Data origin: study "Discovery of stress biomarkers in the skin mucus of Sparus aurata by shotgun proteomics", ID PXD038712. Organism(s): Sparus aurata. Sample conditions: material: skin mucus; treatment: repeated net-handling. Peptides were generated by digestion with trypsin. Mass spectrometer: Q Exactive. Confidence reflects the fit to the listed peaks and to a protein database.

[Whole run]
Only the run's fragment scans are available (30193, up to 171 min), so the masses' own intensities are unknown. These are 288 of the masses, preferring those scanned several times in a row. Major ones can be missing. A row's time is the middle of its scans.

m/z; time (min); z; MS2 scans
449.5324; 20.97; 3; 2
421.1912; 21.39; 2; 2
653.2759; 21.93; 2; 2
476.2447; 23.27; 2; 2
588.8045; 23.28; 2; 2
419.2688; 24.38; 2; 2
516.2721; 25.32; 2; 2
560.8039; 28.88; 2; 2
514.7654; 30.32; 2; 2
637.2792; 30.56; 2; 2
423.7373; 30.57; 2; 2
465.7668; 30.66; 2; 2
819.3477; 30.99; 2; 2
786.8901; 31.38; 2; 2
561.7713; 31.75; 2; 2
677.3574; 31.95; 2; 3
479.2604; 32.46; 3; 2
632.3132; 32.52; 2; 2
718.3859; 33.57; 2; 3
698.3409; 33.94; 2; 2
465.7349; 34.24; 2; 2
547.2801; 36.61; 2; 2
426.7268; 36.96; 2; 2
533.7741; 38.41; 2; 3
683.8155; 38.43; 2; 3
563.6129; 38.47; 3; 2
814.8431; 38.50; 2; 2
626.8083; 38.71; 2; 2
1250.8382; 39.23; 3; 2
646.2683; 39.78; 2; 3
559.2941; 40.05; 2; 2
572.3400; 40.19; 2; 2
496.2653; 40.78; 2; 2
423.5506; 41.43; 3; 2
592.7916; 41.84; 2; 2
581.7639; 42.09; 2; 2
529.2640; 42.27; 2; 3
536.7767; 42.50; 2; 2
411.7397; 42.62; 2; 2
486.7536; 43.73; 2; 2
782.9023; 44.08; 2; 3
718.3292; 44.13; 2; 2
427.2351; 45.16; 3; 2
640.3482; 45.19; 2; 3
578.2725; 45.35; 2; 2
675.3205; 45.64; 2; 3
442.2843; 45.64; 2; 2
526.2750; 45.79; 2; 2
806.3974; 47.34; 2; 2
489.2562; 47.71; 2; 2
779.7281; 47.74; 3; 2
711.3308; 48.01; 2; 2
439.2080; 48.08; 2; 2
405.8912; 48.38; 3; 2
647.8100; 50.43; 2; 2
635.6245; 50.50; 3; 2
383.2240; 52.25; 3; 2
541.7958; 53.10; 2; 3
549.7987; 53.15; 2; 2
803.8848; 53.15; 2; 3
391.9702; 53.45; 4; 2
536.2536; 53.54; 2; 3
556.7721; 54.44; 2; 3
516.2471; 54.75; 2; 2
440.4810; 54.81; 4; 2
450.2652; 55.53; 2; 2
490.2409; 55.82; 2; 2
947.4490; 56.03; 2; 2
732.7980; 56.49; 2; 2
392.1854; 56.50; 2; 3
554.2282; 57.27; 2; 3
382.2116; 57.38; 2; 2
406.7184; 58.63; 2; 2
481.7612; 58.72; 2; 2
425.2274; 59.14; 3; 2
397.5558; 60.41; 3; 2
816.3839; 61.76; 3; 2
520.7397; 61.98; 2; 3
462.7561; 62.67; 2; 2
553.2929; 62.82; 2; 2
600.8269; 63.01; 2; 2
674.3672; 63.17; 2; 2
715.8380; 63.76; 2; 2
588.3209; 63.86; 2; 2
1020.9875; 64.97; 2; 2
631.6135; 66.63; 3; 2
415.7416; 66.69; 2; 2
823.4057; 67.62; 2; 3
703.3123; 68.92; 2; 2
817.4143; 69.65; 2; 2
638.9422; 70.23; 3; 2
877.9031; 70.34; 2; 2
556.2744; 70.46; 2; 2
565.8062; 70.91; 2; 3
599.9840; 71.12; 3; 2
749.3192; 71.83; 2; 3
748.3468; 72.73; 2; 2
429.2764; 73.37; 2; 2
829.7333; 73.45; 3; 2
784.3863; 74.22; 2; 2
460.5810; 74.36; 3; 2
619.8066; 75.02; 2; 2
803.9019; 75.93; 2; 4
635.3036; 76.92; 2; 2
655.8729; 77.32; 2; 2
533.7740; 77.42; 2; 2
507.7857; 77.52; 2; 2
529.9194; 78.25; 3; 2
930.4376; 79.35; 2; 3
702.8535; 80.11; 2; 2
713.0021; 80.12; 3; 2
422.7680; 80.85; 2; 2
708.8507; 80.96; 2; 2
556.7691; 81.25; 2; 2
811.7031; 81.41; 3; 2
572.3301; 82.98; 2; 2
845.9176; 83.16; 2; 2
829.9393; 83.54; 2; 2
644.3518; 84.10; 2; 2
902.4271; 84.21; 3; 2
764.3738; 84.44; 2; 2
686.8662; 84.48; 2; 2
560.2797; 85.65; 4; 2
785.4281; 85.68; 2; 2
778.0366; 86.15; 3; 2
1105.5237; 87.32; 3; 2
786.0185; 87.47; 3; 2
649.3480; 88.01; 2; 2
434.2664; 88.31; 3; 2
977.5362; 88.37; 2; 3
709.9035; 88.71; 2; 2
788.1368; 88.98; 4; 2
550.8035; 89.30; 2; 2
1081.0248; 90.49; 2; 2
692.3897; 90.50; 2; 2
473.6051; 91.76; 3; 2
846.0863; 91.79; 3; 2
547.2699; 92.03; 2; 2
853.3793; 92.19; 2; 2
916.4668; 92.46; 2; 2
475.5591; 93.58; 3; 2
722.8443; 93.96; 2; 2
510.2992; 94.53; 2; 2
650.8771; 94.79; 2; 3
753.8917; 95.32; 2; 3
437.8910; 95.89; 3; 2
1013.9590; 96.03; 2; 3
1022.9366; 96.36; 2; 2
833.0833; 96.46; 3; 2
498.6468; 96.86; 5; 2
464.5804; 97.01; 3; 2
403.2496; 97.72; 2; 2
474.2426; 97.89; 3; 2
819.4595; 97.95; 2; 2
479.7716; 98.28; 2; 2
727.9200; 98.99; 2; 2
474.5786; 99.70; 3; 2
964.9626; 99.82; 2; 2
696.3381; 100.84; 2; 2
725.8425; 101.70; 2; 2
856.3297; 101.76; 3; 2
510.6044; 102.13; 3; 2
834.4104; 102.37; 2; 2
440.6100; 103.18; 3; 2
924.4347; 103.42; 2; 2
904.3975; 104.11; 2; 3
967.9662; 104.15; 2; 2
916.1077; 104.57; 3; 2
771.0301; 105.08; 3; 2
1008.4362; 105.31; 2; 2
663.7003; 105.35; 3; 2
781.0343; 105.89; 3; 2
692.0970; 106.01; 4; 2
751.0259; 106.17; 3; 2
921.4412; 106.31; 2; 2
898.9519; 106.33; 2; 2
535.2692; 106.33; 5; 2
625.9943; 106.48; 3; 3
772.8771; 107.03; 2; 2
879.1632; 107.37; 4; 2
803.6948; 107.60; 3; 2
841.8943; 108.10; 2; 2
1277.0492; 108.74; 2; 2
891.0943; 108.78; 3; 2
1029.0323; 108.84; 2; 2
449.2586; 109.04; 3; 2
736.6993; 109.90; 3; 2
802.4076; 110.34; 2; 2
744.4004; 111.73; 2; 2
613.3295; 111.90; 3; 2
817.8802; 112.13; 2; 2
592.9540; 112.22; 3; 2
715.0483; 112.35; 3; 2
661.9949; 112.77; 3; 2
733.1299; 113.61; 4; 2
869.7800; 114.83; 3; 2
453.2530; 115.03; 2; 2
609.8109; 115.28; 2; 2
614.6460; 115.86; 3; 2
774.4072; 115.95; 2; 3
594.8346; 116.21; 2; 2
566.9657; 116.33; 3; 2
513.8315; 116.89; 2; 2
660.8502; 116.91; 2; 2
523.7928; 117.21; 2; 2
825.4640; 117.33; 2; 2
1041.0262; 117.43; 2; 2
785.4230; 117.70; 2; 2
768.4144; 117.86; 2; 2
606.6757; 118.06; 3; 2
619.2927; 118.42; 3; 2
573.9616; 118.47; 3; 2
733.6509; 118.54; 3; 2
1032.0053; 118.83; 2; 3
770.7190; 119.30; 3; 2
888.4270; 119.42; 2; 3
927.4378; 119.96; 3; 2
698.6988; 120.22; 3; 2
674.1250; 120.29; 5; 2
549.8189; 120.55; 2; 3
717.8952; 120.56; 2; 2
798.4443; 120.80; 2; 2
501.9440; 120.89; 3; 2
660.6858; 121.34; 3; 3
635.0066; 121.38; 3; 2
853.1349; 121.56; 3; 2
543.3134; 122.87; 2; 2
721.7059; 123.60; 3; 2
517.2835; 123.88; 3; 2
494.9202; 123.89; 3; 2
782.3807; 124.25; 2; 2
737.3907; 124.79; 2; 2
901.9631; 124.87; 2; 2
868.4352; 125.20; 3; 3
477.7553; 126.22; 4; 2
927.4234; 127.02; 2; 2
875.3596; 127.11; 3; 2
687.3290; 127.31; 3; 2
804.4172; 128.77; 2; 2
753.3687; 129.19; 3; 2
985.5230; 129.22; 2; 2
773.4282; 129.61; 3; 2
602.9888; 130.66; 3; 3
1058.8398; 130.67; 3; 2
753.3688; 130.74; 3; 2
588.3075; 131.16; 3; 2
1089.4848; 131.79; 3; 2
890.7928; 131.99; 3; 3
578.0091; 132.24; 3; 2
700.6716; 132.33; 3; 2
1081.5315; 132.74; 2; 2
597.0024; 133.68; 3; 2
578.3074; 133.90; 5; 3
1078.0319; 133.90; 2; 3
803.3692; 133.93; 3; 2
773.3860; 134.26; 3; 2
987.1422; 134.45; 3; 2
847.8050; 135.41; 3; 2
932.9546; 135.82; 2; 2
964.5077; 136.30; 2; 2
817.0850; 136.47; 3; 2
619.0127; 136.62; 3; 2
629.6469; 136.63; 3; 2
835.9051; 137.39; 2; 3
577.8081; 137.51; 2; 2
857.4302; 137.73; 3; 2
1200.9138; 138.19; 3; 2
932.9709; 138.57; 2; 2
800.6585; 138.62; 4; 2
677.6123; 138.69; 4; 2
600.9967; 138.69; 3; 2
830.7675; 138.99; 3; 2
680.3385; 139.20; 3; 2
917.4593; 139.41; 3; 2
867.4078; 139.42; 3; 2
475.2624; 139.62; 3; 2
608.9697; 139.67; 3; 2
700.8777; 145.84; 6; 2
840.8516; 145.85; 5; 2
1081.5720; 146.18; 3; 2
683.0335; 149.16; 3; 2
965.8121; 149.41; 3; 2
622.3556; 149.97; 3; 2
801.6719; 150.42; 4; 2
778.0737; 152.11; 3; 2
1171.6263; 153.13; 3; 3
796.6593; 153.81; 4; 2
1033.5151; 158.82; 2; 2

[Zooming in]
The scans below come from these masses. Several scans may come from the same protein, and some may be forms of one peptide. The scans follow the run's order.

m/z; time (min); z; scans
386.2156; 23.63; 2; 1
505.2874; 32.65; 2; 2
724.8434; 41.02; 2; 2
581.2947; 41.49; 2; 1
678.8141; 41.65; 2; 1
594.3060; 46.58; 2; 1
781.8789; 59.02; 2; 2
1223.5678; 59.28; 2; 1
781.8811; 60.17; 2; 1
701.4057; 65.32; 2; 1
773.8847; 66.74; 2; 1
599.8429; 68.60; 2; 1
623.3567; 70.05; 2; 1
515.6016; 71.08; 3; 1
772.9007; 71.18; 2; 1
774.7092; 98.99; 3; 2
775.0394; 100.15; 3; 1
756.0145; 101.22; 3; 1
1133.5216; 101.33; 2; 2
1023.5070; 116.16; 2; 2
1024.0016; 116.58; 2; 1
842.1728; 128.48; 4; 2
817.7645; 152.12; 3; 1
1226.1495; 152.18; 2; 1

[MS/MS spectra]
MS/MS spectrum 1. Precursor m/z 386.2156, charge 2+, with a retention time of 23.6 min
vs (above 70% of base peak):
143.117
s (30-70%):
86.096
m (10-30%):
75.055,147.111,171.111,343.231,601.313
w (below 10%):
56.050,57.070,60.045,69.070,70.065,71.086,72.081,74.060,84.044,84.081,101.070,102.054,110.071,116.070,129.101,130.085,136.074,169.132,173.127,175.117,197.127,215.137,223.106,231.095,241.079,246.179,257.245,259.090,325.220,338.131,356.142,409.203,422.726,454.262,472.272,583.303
Plausible peptides:
* GIEEPVK	50%
* GLEEPVK	50%
Leucine and isoleucine cannot be told apart here.
Peaks accounted for (top candidate): 147.111 [y1], 246.179 [y2], 343.231 [y3], 472.272 [y4], 601.313 [y5], 171.111 [b2], 129.101 [y1-18], 130.085 [y1-17], 325.220 [y3-18], 454.262 [y4-18], 583.303 [y5-18], 143.117 [a2], 169.132 [int(PV-28)], 197.127 [int(PV)], 231.095 [int(EE-28)], 241.079 [int(EE-18)], 259.090 [int(EE)], 338.131 [int(EEP-18)], 356.142 [int(EEP)], 70.065 [Imm-P], 72.081 [Imm-V], 84.044 [Imm-E-18], 84.081 [Imm-K-17], 86.096 [Imm-L/I], 102.054 [Imm-E]

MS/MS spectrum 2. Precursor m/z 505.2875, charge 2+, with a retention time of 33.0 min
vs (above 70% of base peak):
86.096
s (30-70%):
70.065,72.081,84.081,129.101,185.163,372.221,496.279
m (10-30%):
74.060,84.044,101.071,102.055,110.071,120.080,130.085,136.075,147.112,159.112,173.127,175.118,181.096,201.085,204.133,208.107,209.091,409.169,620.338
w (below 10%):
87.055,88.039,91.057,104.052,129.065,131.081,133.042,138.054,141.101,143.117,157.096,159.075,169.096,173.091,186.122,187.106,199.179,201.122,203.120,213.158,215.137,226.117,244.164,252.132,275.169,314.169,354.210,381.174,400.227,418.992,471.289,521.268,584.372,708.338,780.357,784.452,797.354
Plausible peptides:
* QPAELVPAGK	99%
Peaks accounted for: 147.112 [y1], 204.133 [y2], 275.169 [y3], 372.221 [y4], 471.289 [y5], 584.372 [y6], 784.452 [y8], 226.117 [b2], 129.101 [y1-18], 130.085 [y1-17], 186.122 [y2-18], 187.106 [y2-17], 354.210 [y4-18], 208.107 [b2-18], 209.091 [b2-17], 409.169 [b4-17], 521.268 [b5-18], 620.338 [b6-18], 101.071 [a1], 496.279 [precursor-18^2+], 129.065 [int(AG)], 141.101 [int(PA-28)], 169.096 [int(PA)], 173.091 [int(AE-28)], 185.163 [int(LV-28)], 201.085 [int(AE)], 213.158 [int(LV)], 314.169 [int(AEL)], 70.065 [Imm-P], 72.081 [Imm-V], 84.044 [Imm-E-18], 84.081 [Imm-K-17], 86.096 [Imm-L/I], 102.055 [Imm-E]

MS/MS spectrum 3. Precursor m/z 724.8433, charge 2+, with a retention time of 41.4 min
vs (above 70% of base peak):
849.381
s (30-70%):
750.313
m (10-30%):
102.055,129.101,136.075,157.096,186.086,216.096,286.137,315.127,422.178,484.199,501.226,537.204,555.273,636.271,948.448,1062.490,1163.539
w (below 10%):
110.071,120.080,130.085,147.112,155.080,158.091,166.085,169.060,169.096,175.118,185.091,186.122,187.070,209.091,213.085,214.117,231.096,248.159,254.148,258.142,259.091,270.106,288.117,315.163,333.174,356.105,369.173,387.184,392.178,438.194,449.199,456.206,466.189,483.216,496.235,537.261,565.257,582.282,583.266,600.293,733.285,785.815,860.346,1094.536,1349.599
Plausible peptides:
* VGETNVVNVDC(+57.02)SR	99%
Peaks accounted for: 175.118 [y1], 422.178 [y3], 537.204 [y4], 636.271 [y5], 750.313 [y6], 849.381 [y7], 948.448 [y8], 1062.490 [y9], 1163.539 [y10], 1349.599 [y12], 157.096 [b2], 286.137 [b3], 387.184 [b4], 501.226 [b5], 600.293 [b6], 158.091 [y1-17], 733.285 [y6-17], 369.173 [b4-18], 483.216 [b5-18], 484.199 [b5-17], 583.266 [b6-17], 129.101 [a2], 258.142 [a3], 169.060 [int(GE-18)], 186.122 [int(NV-28)], 187.070 [int(GE)], 213.085 [int(ET-18)], 214.117 [int(NV)], 216.096 [int(TN)], 231.096 [int(ET)], 270.106 [int(GET-18)], 288.117 [int(GET)], 315.163 [int(TNV)], 102.055 [Imm-E]

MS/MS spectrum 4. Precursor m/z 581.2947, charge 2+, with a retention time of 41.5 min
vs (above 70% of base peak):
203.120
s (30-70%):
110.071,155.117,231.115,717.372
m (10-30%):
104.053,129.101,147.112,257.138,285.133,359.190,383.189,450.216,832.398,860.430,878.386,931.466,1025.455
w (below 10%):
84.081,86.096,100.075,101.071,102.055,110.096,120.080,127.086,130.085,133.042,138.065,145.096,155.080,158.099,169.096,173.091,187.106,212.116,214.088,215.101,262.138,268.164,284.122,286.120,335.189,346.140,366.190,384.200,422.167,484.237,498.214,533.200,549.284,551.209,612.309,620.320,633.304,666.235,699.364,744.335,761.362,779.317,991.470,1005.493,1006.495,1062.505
Plausible peptides:
* VMVDPAVDTSK	99%
Peaks accounted for: 147.112 [y1], 335.189 [y3], 450.216 [y4], 549.284 [y5], 620.320 [y6], 717.372 [y7], 359.190 [y7^2+], 832.398 [y8], 931.466 [y9], 1062.505 [y10], 231.115 [b2], 129.101 [y1-18], 130.085 [y1-17], 699.364 [y7-18], 203.120 [a2], 169.096 [int(PA)], 187.106 [int(VD-28)], 215.101 [int(VD)], 268.164 [int(PAV)], 284.122 [int(DPA)], 346.140 [int(MVD)], 383.189 [int(VDPA)], 484.237 [int(PAVDT)], 84.081 [Imm-K-17], 104.053 [Imm-M]
Likely also present: HFVLDEC(+57.02)DK, charge 2, m/z 581.76; its peaks: 262.138 [y2], 285.133 [b2], 384.200 [b3], 422.167 [y3], 551.209 [y4], 612.309 [b5], 666.235 [y5], 779.317 [y6], 878.386 [y7], 1025.455 [y8]

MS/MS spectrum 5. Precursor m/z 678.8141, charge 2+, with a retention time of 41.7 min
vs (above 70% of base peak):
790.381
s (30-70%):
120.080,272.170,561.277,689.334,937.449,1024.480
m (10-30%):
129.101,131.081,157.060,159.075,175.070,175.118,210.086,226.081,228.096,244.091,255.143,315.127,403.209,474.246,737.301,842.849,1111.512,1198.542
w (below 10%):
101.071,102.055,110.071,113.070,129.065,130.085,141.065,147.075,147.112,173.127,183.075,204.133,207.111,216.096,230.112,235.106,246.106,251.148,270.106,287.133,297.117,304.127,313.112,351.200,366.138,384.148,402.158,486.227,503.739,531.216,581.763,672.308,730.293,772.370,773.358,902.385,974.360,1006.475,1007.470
Plausible peptides:
* ASSSSFTQSAMPR	99%
Peaks accounted for: 175.118 [y1], 272.170 [y2], 403.209 [y3], 474.246 [y4], 561.277 [y5], 689.334 [y6], 790.381 [y7], 937.449 [y8], 1024.480 [y9], 1111.512 [y10], 1198.542 [y11], 159.075 [b2], 246.106 [b3], 255.143 [y2-17], 672.308 [y6-17], 772.370 [y7-18], 773.358 [y7-17], 1006.475 [y9-18], 503.739 [y9-18^2+], 141.065 [b2-18], 228.096 [b3-18], 315.127 [b4-18], 402.158 [b5-18], 131.081 [a2], 147.075 [int(SS-28)], 157.060 [int(SS-18)], 175.070 [int(SS)], 207.111 [int(SF-28)], 216.096 [int(QS)], 230.112 [int(TQ)], 235.106 [int(SF)], 287.133 [int(QSA)], 101.071 [Imm-Q], 120.080 [Imm-F], 1007.470 [y9-18 13C]

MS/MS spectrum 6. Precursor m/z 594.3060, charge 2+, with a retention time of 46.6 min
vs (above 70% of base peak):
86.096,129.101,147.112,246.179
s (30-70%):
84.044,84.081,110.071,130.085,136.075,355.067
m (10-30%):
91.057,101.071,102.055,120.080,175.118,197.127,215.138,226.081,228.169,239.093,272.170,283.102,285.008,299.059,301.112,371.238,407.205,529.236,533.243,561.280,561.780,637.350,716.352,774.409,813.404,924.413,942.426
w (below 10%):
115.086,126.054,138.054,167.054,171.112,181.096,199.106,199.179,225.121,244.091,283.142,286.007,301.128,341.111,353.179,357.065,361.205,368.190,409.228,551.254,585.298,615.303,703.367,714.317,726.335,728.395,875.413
Plausible peptides:
* ENGIHYIDVK	99%
Peaks accounted for: 147.112 [y1], 246.179 [y2], 361.205 [y3], 637.350 [y5], 774.409 [y6], 244.091 [b2], 301.112 [b3], 551.254 [b5], 714.317 [b6], 942.426 [b8], 129.101 [y1-18], 130.085 [y1-17], 228.169 [y2-18], 226.081 [b2-18], 283.102 [b3-18], 533.243 [b5-18], 924.413 [b8-18], 102.055 [a1], 585.298 [precursor-18^2+], 171.112 [int(GI)], 301.128 [int(HY)], 529.236 [int(HYID)], 84.044 [Imm-E-18], 84.081 [Imm-K-17], 86.096 [Imm-L/I], 110.071 [Imm-H], 136.075 [Imm-Y]

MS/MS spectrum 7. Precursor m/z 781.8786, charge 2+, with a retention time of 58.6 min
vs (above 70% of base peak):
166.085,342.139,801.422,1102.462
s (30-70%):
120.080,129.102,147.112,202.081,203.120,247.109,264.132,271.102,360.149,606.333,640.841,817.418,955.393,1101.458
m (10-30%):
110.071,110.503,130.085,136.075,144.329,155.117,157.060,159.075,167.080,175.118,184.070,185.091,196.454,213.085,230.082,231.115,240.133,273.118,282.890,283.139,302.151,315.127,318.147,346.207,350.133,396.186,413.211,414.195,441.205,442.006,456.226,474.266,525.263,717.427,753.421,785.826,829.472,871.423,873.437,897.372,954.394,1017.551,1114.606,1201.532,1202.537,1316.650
Plausible peptides:
* VM(+15.99)ATDEVPMVQAQK	90%
Peaks accounted for: 147.112 [y1], 346.207 [y3], 474.266 [y4], 801.422 [y7], 1316.650 [y12], 247.109 [b2], 318.147 [b3], 129.102 [y1-18], 130.085 [y1-17]
Likely also present: ASNSVFGDPC(+57.02)GGTYK, charge 2, m/z 780.34; its peaks: 159.075 [b2], 273.118 [b3], 360.149 [b4], 525.263 [y5], 897.372 [y8], 954.394 [y9], 1101.458 [y10]

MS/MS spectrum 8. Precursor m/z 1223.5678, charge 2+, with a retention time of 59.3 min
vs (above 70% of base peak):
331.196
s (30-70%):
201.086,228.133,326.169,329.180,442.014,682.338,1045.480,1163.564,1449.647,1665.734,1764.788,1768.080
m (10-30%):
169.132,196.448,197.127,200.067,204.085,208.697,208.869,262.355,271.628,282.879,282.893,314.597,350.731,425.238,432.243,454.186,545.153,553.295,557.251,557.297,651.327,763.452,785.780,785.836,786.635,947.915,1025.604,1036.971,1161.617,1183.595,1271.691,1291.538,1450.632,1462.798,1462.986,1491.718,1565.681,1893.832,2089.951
Plausible peptides:
* GVAEPVEVTDNGDGTHSVSYTPSK	90%
Peaks accounted for: 331.196 [y3], 432.243 [y4], 1163.564 [y11], 1449.647 [y14], 1893.832 [y18], 2089.951 [y20], 1045.480 [y20^2+], 228.133 [b3], 553.295 [b6], 682.338 [b7], 1665.734 [b17], 1764.788 [b18], 1036.971 [y20-17^2+], 169.132 [int(PV-28)], 197.127 [int(PV)], 201.086 [int(AE)], 326.169 [int(EPV)], 425.238 [int(PVEV)]

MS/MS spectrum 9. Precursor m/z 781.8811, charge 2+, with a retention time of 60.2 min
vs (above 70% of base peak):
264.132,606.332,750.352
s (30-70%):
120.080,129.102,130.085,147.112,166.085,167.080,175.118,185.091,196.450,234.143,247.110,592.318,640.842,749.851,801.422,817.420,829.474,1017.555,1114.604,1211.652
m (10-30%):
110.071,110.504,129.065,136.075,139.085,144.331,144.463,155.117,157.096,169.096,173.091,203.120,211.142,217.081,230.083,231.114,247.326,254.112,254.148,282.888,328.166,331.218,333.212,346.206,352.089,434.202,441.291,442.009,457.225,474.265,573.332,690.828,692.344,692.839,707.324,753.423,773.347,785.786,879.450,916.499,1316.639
Same precursor as scan 7, but 2 min later. Shared peaks include that scan's b2, y1, y3, y4, y7 and y12.
Plausible peptides:
* VM(+15.99)ATDEVPMVQAQK	90%
Peaks accounted for: 147.112 [y1], 346.206 [y3], 474.265 [y4], 573.332 [y5], 801.422 [y7], 1316.639 [y12], 247.110 [b2], 129.102 [y1-18], 130.085 [y1-17], 254.148 [b3-64]

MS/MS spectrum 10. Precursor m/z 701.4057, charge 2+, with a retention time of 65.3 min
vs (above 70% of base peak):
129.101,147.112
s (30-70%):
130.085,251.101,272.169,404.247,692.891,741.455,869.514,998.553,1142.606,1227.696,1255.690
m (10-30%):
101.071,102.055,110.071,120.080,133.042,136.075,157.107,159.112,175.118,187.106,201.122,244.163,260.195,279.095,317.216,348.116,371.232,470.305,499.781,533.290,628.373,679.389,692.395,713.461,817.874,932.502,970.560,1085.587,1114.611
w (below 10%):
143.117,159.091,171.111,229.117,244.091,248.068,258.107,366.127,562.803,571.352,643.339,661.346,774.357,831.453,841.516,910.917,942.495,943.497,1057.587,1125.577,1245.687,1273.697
Plausible peptides:
* RLTVTGLQESGLK	99%
Peaks accounted for: 147.112 [y1], 260.195 [y2], 317.216 [y3], 404.247 [y4], 533.290 [y5], 661.346 [y6], 831.453 [y8], 932.502 [y9], 1245.687 [y12], 470.305 [b4], 571.352 [b5], 628.373 [b6], 741.455 [b7], 371.232 [b7^2+], 869.514 [b8], 998.553 [b9], 499.781 [b9^2+], 1085.587 [b10], 1142.606 [b11], 1255.690 [b12], 129.101 [y1-18], 130.085 [y1-17], 643.339 [y6-18], 1114.611 [y11-18], 1227.696 [y12-18], 1125.577 [b11-17], 562.803 [b11-18^2+], 713.461 [a7], 841.516 [a8], 970.560 [a9], 1057.587 [a10], 692.395 [precursor-18^2+], 692.891 [precursor-17^2+], 143.117 [int(GL-28)], 171.111 [int(GL)], 201.122 [int(TV)], 258.107 [int(QE)], 101.071 [Imm-Q], 102.055 [Imm-E]

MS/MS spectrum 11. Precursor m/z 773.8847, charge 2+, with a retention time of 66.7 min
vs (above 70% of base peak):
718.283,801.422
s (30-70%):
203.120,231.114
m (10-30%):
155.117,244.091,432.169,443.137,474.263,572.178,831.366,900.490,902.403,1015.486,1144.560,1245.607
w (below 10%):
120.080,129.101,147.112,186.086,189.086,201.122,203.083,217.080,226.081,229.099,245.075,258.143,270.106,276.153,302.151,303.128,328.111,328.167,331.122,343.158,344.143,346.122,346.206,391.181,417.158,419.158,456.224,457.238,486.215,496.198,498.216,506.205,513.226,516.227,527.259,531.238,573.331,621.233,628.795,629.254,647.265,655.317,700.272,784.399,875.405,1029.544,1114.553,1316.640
Against scan 7, this peptide measures about 15.99 Da lighter. The peaks in common include scan 7's y1, y3, y4, y7 and y12. Shifted by that mass: scan 7's b2 to 231.114, b3 to 302.151.
Plausible peptides:
* VMATDEVPMVQAQK	99%
Peaks accounted for: 147.112 [y1], 346.206 [y3], 474.263 [y4], 573.331 [y5], 801.422 [y7], 900.490 [y8], 1144.560 [y10], 1245.607 [y11], 1316.640 [y12], 231.114 [b2], 302.151 [b3], 647.265 [b6], 129.101 [y1-18], 258.143 [y2-17], 457.238 [y4-17], 784.399 [y7-17], 629.254 [b6-18], 203.120 [a2], 203.083 [int(MA)], 217.080 [int(TD)], 229.099 [int(PM)], 245.075 [int(DE)], 328.111 [int(TDE-18)], 328.167 [int(VPM)], 344.143 [int(DEV)], 346.122 [int(TDE)], 417.158 [int(ATDE)], 419.158 [int(MATD)], 456.224 [int(PMVQ)], 527.259 [int(PMVQA)], 655.317 [int(PMVQAQ)]
Likely also present: TSNEVIAIPDDDEK, charge 2, m/z 773.37; its peaks: 189.086 [b2], 276.153 [y2], 303.128 [b3], 391.181 [y3], 432.169 [b4], 506.205 [y4], 531.238 [b5], 621.233 [y5], 718.283 [y6], 831.366 [y7], 902.403 [y8], 1015.486 [y9], 1114.553 [y10]

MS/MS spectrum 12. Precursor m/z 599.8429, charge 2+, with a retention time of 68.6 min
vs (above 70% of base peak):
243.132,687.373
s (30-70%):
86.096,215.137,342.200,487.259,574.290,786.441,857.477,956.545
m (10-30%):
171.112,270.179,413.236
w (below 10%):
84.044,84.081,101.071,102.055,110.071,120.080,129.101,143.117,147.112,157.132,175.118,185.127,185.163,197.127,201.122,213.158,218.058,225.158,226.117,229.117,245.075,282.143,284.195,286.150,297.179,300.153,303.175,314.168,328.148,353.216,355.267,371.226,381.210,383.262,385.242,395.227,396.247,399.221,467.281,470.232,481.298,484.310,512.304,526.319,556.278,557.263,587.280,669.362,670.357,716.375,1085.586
Plausible peptides:
* LEVAVLSPSQR	99%
Peaks accounted for: 175.118 [y1], 303.175 [y2], 487.259 [y4], 574.290 [y5], 687.373 [y6], 786.441 [y7], 857.477 [y8], 956.545 [y9], 1085.586 [y10], 243.132 [b2], 342.200 [b3], 413.236 [b4], 512.304 [b5], 286.150 [y2-17], 470.232 [y4-17], 556.278 [y5-18], 557.263 [y5-17], 669.362 [y6-18], 395.227 [b4-18], 215.137 [a2], 385.242 [a4], 484.310 [a5], 143.117 [int(VA-28)], 171.112 [int(VA)], 185.163 [int(VL-28)], 201.122 [int(LS)], 213.158 [int(VL)], 229.117 [int(EV)], 270.179 [int(VAV)], 282.143 [int(EVA-18)], 284.195 [int(AVL)], 300.153 [int(EVA)], 371.226 [int(AVLS)], 383.262 [int(VAVL)], 399.221 [int(EVAV)], 84.044 [Imm-E-18], 86.096 [Imm-L/I], 101.071 [Imm-Q], 102.055 [Imm-E]

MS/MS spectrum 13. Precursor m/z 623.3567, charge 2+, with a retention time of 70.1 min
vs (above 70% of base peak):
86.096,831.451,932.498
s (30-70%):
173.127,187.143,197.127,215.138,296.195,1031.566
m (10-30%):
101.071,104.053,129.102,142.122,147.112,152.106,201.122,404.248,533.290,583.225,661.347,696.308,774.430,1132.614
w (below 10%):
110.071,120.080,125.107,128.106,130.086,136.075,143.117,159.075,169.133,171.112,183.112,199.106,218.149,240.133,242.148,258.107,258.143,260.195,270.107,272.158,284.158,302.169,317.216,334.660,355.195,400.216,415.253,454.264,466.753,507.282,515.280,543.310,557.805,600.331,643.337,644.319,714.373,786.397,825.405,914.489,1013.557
Compared with scan 10, the neutral mass is about 156.10 Da lighter. Recurring here: scan 10's y1, y2, y3, y4, y5, y6, y8 and y9. Shifted by that mass: that scan's b5 to 415.253 (b4 here).
Plausible peptides:
* LTVTGLQESGLK	99%
Peaks accounted for: 147.112 [y1], 260.195 [y2], 317.216 [y3], 404.248 [y4], 533.290 [y5], 661.347 [y6], 774.430 [y7], 831.451 [y8], 932.498 [y9], 466.753 [y9^2+], 1031.566 [y10], 1132.614 [y11], 215.138 [b2], 415.253 [b4], 129.102 [y1-18], 130.086 [y1-17], 515.280 [y5-18], 643.337 [y6-18], 644.319 [y6-17], 914.489 [y9-18], 1013.557 [y10-18], 507.282 [y10-18^2+], 557.805 [y11-18^2+], 197.127 [b2-18], 296.195 [b3-18], 454.264 [b5-18], 187.143 [a2], 143.117 [int(GL-28)], 159.075 [int(TG)], 171.112 [int(GL)], 173.127 [int(TV-28)], 183.112 [int(TV-18)], 201.122 [int(TV)], 240.133 [int(VTG-18)], 242.148 [int(LQ)], 258.107 [int(QE)], 258.143 [int(VTG)], 272.158 [int(TGL)], 284.158 [int(TVT-18)], 302.169 [int(TVT)], 400.216 [int(TGLQ)], 86.096 [Imm-L/I], 101.071 [Imm-Q]
Likely also present: GEMHQIPTMQNGPDLAK, charge 3, m/z 622.97; its peaks: 218.149 [y2], 543.310 [y5], 583.225 [b5], 600.331 [y6], 696.308 [b6], 714.373 [y7]

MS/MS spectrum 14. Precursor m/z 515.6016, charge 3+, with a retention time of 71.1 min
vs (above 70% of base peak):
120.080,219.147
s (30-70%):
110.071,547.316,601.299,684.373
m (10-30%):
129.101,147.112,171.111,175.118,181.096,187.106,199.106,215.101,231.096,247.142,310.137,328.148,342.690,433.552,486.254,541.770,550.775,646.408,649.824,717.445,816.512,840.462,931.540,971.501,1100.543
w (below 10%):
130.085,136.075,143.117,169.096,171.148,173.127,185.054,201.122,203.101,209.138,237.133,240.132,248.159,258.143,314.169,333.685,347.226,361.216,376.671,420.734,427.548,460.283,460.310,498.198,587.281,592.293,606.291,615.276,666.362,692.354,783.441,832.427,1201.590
Plausible peptides:
* FVPTEMGVHSVSVR	99%
Peaks accounted for: 175.118 [y1], 361.216 [y3], 460.283 [y4], 547.316 [y5], 684.373 [y6], 342.690 [y6^2+], 783.441 [y7], 840.462 [y8], 420.734 [y8^2+], 971.501 [y9], 486.254 [y9^2+], 1100.543 [y10], 550.775 [y10^2+], 1201.590 [y11], 601.299 [y11^2+], 649.824 [y12^2+], 433.552 [y12^3+], 247.142 [b2], 666.362 [y6-18], 333.685 [y6-18^2+], 541.770 [y10-18^2+], 592.293 [y11-18^2+], 219.147 [a2], 169.096 [int(SV-18)], 171.111 [int(PT-28)], 181.096 [int(PT-18)], 187.106 [int(SV)], 199.106 [int(PT)], 203.101 [int(TE-28)], 209.138 [int(VH-28)], 231.096 [int(TE)], 237.133 [int(VH)], 310.137 [int(PTE-18)], 328.148 [int(PTE)], 615.276 [int(PTEMGV)], 110.071 [Imm-H], 120.080 [Imm-F]

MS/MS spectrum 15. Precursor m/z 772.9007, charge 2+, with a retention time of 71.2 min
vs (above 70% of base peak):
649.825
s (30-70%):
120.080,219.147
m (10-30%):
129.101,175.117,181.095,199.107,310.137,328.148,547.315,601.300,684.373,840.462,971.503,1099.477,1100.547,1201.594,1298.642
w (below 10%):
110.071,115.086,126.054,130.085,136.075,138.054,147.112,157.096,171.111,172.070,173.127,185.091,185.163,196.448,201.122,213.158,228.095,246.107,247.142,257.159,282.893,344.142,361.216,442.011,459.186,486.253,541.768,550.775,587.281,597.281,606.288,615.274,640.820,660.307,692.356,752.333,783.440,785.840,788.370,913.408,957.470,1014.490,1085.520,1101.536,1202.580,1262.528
The same neutral mass as scan 14, at another charge and at about the same time. The peaks in common include that scan's y8, y9, y9^2+, y10, y10^2+, y11, y11^2+ and y12^2+.
Plausible peptides:
* FVPTEMGVHSVSVR	99%
Peaks accounted for: 175.117 [y1], 361.216 [y3], 547.315 [y5], 684.373 [y6], 783.440 [y7], 840.462 [y8], 971.503 [y9], 486.253 [y9^2+], 1100.547 [y10], 550.775 [y10^2+], 1201.594 [y11], 601.300 [y11^2+], 1298.642 [y12], 649.825 [y12^2+], 247.142 [b2], 257.159 [y2-17], 541.768 [y10-18^2+], 640.820 [y12-18^2+], 219.147 [a2], 129.101 [int(GV-28)], 157.096 [int(GV)], 171.111 [int(PT-28)], 181.095 [int(PT-18)], 199.107 [int(PT)], 310.137 [int(PTE-18)], 328.148 [int(PTE)], 459.186 [int(PTEM)], 615.274 [int(PTEMGV)], 110.071 [Imm-H], 120.080 [Imm-F]

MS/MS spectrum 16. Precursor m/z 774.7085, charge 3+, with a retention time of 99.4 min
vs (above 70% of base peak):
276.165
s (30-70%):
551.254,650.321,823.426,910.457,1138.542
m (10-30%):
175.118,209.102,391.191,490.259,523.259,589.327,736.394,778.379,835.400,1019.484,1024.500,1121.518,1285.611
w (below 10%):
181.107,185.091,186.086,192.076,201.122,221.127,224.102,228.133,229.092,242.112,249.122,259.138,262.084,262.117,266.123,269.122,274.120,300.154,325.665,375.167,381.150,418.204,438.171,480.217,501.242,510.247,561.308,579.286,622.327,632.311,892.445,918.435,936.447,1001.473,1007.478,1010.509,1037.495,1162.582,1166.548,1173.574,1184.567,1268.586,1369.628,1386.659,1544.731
Plausible peptides:
* AHGDGLVQGTTFNNSSFVVDTR	99%
Peaks accounted for: 175.118 [y1], 276.165 [y2], 391.191 [y3], 490.259 [y4], 589.327 [y5], 736.394 [y6], 823.426 [y7], 910.457 [y8], 1024.500 [y9], 1138.542 [y10], 1285.611 [y11], 1386.659 [y12], 1544.731 [y14], 209.102 [b2], 266.123 [b3], 381.150 [b4], 438.171 [b5], 551.254 [b6], 650.321 [b7], 325.665 [b7^2+], 778.379 [b8], 835.400 [b9], 418.204 [b9^2+], 936.447 [b10], 1037.495 [b11], 1184.567 [b12], 259.138 [y2-17], 892.445 [y8-18], 1007.478 [y9-17], 1121.518 [y10-17], 1268.586 [y11-17], 1369.628 [y12-17], 632.311 [b7-18], 918.435 [b10-18], 1019.484 [b11-18], 510.247 [b11-18^2+], 1166.548 [b12-18], 181.107 [a2], 523.259 [a6], 622.327 [a7], 186.086 [int(QG)], 221.127 [int(TF-28)], 228.133 [int(VQ)], 229.092 [int(NN)], 249.122 [int(TF)], 262.117 [int(FN)]

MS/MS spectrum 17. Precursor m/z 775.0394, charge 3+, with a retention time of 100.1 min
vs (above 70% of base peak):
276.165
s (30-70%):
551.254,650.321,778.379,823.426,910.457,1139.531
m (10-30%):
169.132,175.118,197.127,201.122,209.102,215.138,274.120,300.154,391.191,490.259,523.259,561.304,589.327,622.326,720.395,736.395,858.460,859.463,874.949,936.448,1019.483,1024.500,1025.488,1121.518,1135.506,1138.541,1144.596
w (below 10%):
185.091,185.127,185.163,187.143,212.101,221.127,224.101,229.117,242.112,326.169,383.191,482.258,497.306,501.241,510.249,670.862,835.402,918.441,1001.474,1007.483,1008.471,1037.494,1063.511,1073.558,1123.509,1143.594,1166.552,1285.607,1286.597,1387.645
Plausible peptides:
* AHGDGLVQGTTFNNSSFVVDTR selected as M+1	50%
* AHGDGLVQGTTFN(+0.98)NSSFVVDTR	30%
* AHGDGLVQGTTFNN(+0.98)SSFVVDTR	10%
Peaks accounted for (top candidate): 175.118 [y1], 276.165 [y2], 391.191 [y3], 490.259 [y4], 589.327 [y5], 736.395 [y6], 823.426 [y7], 910.457 [y8], 1024.500 [y9], 1138.541 [y10], 1285.607 [y11], 209.102 [b2], 551.254 [b6], 650.321 [b7], 778.379 [b8], 835.402 [b9], 936.448 [b10], 1037.494 [b11], 1121.518 [y10-17], 918.441 [b10-18], 1019.483 [b11-18], 510.249 [b11-18^2+], 1166.552 [b12-18], 523.259 [a6], 622.326 [a7]

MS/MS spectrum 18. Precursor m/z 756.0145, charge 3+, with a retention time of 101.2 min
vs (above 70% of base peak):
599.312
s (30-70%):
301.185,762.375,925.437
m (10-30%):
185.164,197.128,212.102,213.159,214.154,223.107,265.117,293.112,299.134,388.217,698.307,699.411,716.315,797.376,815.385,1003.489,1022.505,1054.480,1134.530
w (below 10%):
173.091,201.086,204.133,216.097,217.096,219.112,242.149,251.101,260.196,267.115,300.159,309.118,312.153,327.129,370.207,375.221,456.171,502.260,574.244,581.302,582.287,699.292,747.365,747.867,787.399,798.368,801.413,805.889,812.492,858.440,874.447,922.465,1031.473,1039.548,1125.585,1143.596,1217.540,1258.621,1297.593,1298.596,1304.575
Plausible peptides:
* QISSQDGVFSYEYYPNSPGK	99%
Peaks accounted for: 204.133 [y2], 301.185 [y3], 388.217 [y4], 502.260 [y5], 599.312 [y6], 300.159 [y6^2+], 762.375 [y7], 925.437 [y8], 1054.480 [y9], 1217.540 [y10], 1304.575 [y11], 242.149 [b2], 716.315 [b7], 815.385 [b8], 370.207 [y4-18], 581.302 [y6-18], 582.287 [y6-17], 312.153 [b3-17], 698.307 [b7-18], 699.292 [b7-17], 797.376 [b8-18], 1031.473 [b10-18], 214.154 [a2], 212.102 [int(PN)], 216.097 [int(SQ)], 223.107 [int(SY-28)], 251.101 [int(SY)], 265.117 [int(YE-28)], 293.112 [int(YE)], 299.134 [int(PNS)], 456.171 [int(YEY)]
Likely also present: VLYMEDDDIAVVK, charge 2, m/z 755.38; its peaks: 213.159 [b2], 874.447 [y8], 1003.489 [y9], 1134.530 [y10], 1297.593 [y11]

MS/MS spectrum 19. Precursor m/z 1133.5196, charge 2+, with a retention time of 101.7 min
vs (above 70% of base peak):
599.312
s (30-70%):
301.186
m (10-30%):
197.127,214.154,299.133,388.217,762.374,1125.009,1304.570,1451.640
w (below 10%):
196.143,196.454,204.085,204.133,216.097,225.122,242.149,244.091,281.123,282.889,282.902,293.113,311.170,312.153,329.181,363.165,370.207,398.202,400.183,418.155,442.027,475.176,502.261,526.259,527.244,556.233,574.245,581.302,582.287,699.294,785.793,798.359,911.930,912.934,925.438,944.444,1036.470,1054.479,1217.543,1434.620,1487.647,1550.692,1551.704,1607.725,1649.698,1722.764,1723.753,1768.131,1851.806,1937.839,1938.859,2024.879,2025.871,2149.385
Same neutral mass as scan 18, in a different charge state and at about the same time. Shared peaks include that scan's y4, y5, y6, y7, y8, y9, y10 and y11.
Plausible peptides:
* QISSQDGVFSYEYYPNSPGK	99%
Peaks accounted for: 204.133 [y2], 301.186 [y3], 388.217 [y4], 502.261 [y5], 599.312 [y6], 762.374 [y7], 925.438 [y8], 1054.479 [y9], 1217.543 [y10], 1304.570 [y11], 1451.640 [y12], 1607.725 [y14], 1722.764 [y15], 1937.839 [y17], 2024.879 [y18], 242.149 [b2], 329.181 [b3], 370.207 [y4-18], 581.302 [y6-18], 582.287 [y6-17], 1036.470 [y9-18], 1434.620 [y12-17], 225.122 [b2-17], 311.170 [b3-18], 312.153 [b3-17], 398.202 [b4-18], 526.259 [b5-18], 527.244 [b5-17], 699.294 [b7-17], 798.359 [b8-17], 944.444 [b9-18], 1649.698 [b14-18], 214.154 [a2], 1125.009 [precursor-17^2+], 216.097 [int(SQ)], 244.091 [int(QD)], 281.123 [int(PNS-18)], 293.113 [int(YE)], 299.133 [int(PNS)], 400.183 [int(QDGV)], 418.155 [int(SSQD)], 1723.753 [y15 13C], 2025.871 [y18 13C]

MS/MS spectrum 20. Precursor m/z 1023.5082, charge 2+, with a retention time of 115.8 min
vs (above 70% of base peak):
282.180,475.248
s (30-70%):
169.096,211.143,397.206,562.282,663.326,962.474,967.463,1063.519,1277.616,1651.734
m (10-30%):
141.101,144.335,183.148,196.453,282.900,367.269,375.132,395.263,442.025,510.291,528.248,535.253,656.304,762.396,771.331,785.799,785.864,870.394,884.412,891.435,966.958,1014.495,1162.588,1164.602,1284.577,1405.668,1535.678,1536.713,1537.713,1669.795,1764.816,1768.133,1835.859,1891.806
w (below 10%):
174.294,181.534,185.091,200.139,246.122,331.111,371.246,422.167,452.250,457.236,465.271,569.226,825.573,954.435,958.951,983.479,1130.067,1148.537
Plausible peptides:
* IPAIDMQDVTAEVTSPSGSK	99%
Peaks accounted for: 475.248 [y5], 562.282 [y6], 663.326 [y7], 762.396 [y8], 891.435 [y9], 962.474 [y10], 1063.519 [y11], 1162.588 [y12], 1277.616 [y13], 1405.668 [y14], 1536.713 [y15], 1651.734 [y16], 1764.816 [y17], 1835.859 [y18], 966.958 [y19^2+], 211.143 [b2], 282.180 [b3], 395.263 [b4], 510.291 [b5], 884.412 [b8], 983.479 [b9], 457.236 [y5-18], 183.148 [a2], 367.269 [a4], 1014.495 [precursor-18^2+], 141.101 [int(PA-28)], 169.096 [int(PA)], 185.091 [int(SP)], 375.132 [int(DMQ)], 397.206 [int(PAID)], 528.248 [int(PAIDM)], 656.304 [int(PAIDMQ)], 967.463 [y19^2+ 13C], 1537.713 [y15 13C]

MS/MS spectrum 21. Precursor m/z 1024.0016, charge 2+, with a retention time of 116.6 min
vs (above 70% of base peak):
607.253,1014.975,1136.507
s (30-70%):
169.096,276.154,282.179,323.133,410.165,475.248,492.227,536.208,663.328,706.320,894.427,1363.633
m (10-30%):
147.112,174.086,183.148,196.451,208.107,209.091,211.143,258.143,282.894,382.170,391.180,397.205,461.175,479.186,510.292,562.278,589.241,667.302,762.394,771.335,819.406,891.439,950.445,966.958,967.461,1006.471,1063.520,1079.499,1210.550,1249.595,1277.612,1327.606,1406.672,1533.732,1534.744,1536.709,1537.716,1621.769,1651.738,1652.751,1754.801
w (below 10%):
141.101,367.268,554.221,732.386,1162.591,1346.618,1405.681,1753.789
Plausible peptides:
* IPAIDMQDVTAEVTSPSGSK selected as M+1	90%
Peaks accounted for: 147.112 [y1], 475.248 [y5], 562.278 [y6], 663.328 [y7], 762.394 [y8], 891.439 [y9], 1063.520 [y11], 1162.591 [y12], 1277.612 [y13], 1405.681 [y14], 1536.709 [y15], 1651.738 [y16], 966.958 [y19^2+], 211.143 [b2], 282.179 [b3], 510.292 [b5], 183.148 [a2], 397.205 [int(PAID)], 967.461 [y19^2+ 13C], 1406.672 [y14 13C], 1537.716 [y15 13C], 1652.751 [y16 13C]

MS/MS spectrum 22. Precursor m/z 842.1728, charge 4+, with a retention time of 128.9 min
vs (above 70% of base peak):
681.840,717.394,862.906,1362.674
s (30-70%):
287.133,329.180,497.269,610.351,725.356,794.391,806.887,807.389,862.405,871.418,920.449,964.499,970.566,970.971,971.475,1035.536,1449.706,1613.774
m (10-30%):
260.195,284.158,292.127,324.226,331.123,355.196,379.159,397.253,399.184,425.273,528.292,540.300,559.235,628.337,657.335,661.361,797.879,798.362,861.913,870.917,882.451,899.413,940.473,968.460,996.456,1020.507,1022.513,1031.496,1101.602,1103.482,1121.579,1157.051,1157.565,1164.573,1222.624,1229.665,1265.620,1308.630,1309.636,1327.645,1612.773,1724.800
Plausible peptides:
* SAQPLITDNLDGTVTVQYSPTEAGLHEMHIK	99%
Peaks accounted for: 260.195 [y2], 397.253 [y3], 528.292 [y4], 657.335 [y5], 794.391 [y6], 964.499 [y8], 1035.536 [y9], 1164.573 [y10], 1265.620 [y11], 1362.674 [y12], 681.840 [y12^2+], 1449.706 [y13], 725.356 [y13^2+], 1612.773 [y14], 806.887 [y14^2+], 870.917 [y15^2+], 920.449 [y16^2+], 970.971 [y17^2+], 1020.507 [y18^2+], 1157.051 [y21^2+], 287.133 [b3], 497.269 [b5], 610.351 [b6], 940.473 [b9], 797.879 [y14-18^2+], 861.913 [y15-18^2+], 862.405 [y15-17^2+], 1308.630 [b13-18], 292.127 [int(QY)], 324.226 [int(PLI)], 329.180 [int(TVQ)], 331.123 [int(TDN)], 379.159 [int(QYS)], 399.184 [int(PTEA)], 425.273 [int(PLIT)], 540.300 [int(PLITD)], 807.389 [y14^2+ 13C], 862.906 [y15-17^2+ 13C], 871.418 [y15^2+ 13C], 971.475 [y17^2+ 13C], 1309.636 [b13-18 13C], 1613.774 [y14 13C]

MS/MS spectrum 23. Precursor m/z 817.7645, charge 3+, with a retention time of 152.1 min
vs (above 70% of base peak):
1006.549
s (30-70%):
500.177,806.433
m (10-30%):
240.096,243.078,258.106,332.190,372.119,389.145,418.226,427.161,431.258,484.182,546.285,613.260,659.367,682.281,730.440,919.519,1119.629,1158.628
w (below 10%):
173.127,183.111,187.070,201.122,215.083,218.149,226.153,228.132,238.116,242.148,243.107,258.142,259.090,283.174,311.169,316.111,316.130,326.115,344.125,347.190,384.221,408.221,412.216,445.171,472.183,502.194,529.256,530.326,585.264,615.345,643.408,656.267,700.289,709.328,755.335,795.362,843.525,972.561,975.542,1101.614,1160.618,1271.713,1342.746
Plausible peptides:
* C(+39.99)TVTGPGVGPTVAIGEELSLVVNAK	70%
* anything else	30%
Peaks accounted for: 218.149 [y2], 332.190 [y3], 431.258 [y4], 530.326 [y5], 643.408 [y6], 730.440 [y7], 843.525 [y8], 972.561 [y9], 1101.614 [y10], 1158.628 [y11], 1271.713 [y12], 1342.746 [y13], 975.542 [y20^2+], 344.125 [b3], 445.171 [b4], 502.194 [b5], 656.267 [b7], 755.335 [b8], 201.122 [y2-17], 326.115 [b3-18], 427.161 [b4-18], 484.182 [b5-18], 316.130 [a3], 242.148 [int(AIG)], 258.142 [int(VTG)], 311.169 [int(GPGV)], 316.111 [int(GEE)], 384.221 [int(VVNA)], 408.221 [int(PGVGP)]

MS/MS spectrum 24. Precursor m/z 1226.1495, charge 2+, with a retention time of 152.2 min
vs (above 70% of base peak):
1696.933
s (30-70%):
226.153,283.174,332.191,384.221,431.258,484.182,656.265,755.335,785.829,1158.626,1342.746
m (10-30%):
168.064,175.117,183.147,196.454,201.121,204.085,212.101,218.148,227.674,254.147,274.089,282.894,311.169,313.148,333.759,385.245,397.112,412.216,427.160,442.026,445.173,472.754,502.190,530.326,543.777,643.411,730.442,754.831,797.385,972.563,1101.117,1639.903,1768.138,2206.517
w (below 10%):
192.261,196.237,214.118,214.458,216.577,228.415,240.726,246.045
Plausible peptides:
* C(+39.99)TVTGPGVGPTVAIGEELSLVVNAK	70%
* anything else	30%
Peaks accounted for: 218.148 [y2], 332.191 [y3], 431.258 [y4], 530.326 [y5], 643.411 [y6], 730.442 [y7], 972.563 [y9], 1158.626 [y11], 1342.746 [y13], 1639.903 [y16], 1696.933 [y17], 445.173 [b4], 502.190 [b5], 656.265 [b7], 755.335 [b8], 201.121 [y2-17], 427.160 [b4-18], 484.182 [b5-18], 212.101 [int(GPG)], 214.118 [int(VN)], 254.147 [int(PGV)], 311.169 [int(GPGV)], 313.148 [int(TGPG)], 384.221 [int(VVNA)]

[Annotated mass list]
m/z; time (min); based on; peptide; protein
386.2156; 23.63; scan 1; GIEEPVK (I or L uncertain); FLNB
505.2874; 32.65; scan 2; QPAELVPAGK; FLNB
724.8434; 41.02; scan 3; VGETNVVNVDC(+57.02)SR; FLNB
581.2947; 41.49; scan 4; VMVDPAVDTSK; FLNB
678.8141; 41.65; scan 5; ASSSSFTQSAMPR; FLNB
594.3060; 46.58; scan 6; ENGIHYIDVK; FLNB
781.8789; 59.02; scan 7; VM(+15.99)ATDEVPMVQAQK; FLNB
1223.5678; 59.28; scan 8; GVAEPVEVTDNGDGTHSVSYTPSK; FLNB
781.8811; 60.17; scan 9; VM(+15.99)ATDEVPMVQAQK; FLNB
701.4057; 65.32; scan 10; RLTVTGLQESGLK; FLNB
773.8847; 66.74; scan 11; VMATDEVPMVQAQK; FLNB
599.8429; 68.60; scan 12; LEVAVLSPSQR; FLNB
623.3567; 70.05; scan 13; LTVTGLQESGLK; FLNB
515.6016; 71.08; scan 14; FVPTEMGVHSVSVR; FLNB
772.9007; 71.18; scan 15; FVPTEMGVHSVSVR; FLNB
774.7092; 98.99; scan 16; AHGDGLVQGTTFNNSSFVVDTR; FLNB
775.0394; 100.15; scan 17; AHGDGLVQGTTFNNSSFVVDTR selected as M+1 (modification uncertain); FLNB
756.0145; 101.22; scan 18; QISSQDGVFSYEYYPNSPGK; FLNB
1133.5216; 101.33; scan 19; QISSQDGVFSYEYYPNSPGK; FLNB
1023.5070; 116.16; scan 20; IPAIDMQDVTAEVTSPSGSK; FLNB
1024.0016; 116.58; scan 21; IPAIDMQDVTAEVTSPSGSK selected as M+1; FLNB
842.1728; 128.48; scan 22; SAQPLITDNLDGTVTVQYSPTEAGLHEMHIK; FLNB
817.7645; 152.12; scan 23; C(+39.99)TVTGPGVGPTVAIGEELSLVVNAK (uncertain); FLNB, if the peptide is right
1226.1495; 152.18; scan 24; C(+39.99)TVTGPGVGPTVAIGEELSLVVNAK (uncertain); FLNB, if the peptide is right

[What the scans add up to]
- Scans 1, 2, 3, 4, 5, 6, 7, 8, 9, 10, 11, 12, 13, 14, 15, 16, 17, 18, 19, 20, 21 and 22: 16 peptides of Filamin B (FLNB, A0A671XU40). These scans cover residues 494-520, 970-980, 1142-1154, 1217-1227, 1461-1484, 1698-1711, 1772-1802, 2008-2029, 2122-2151, 2158-2171, 2290-2302, 2352-2361 and 2497-2509 of its 2605 residues. Scans 23 and 24 may belong here too.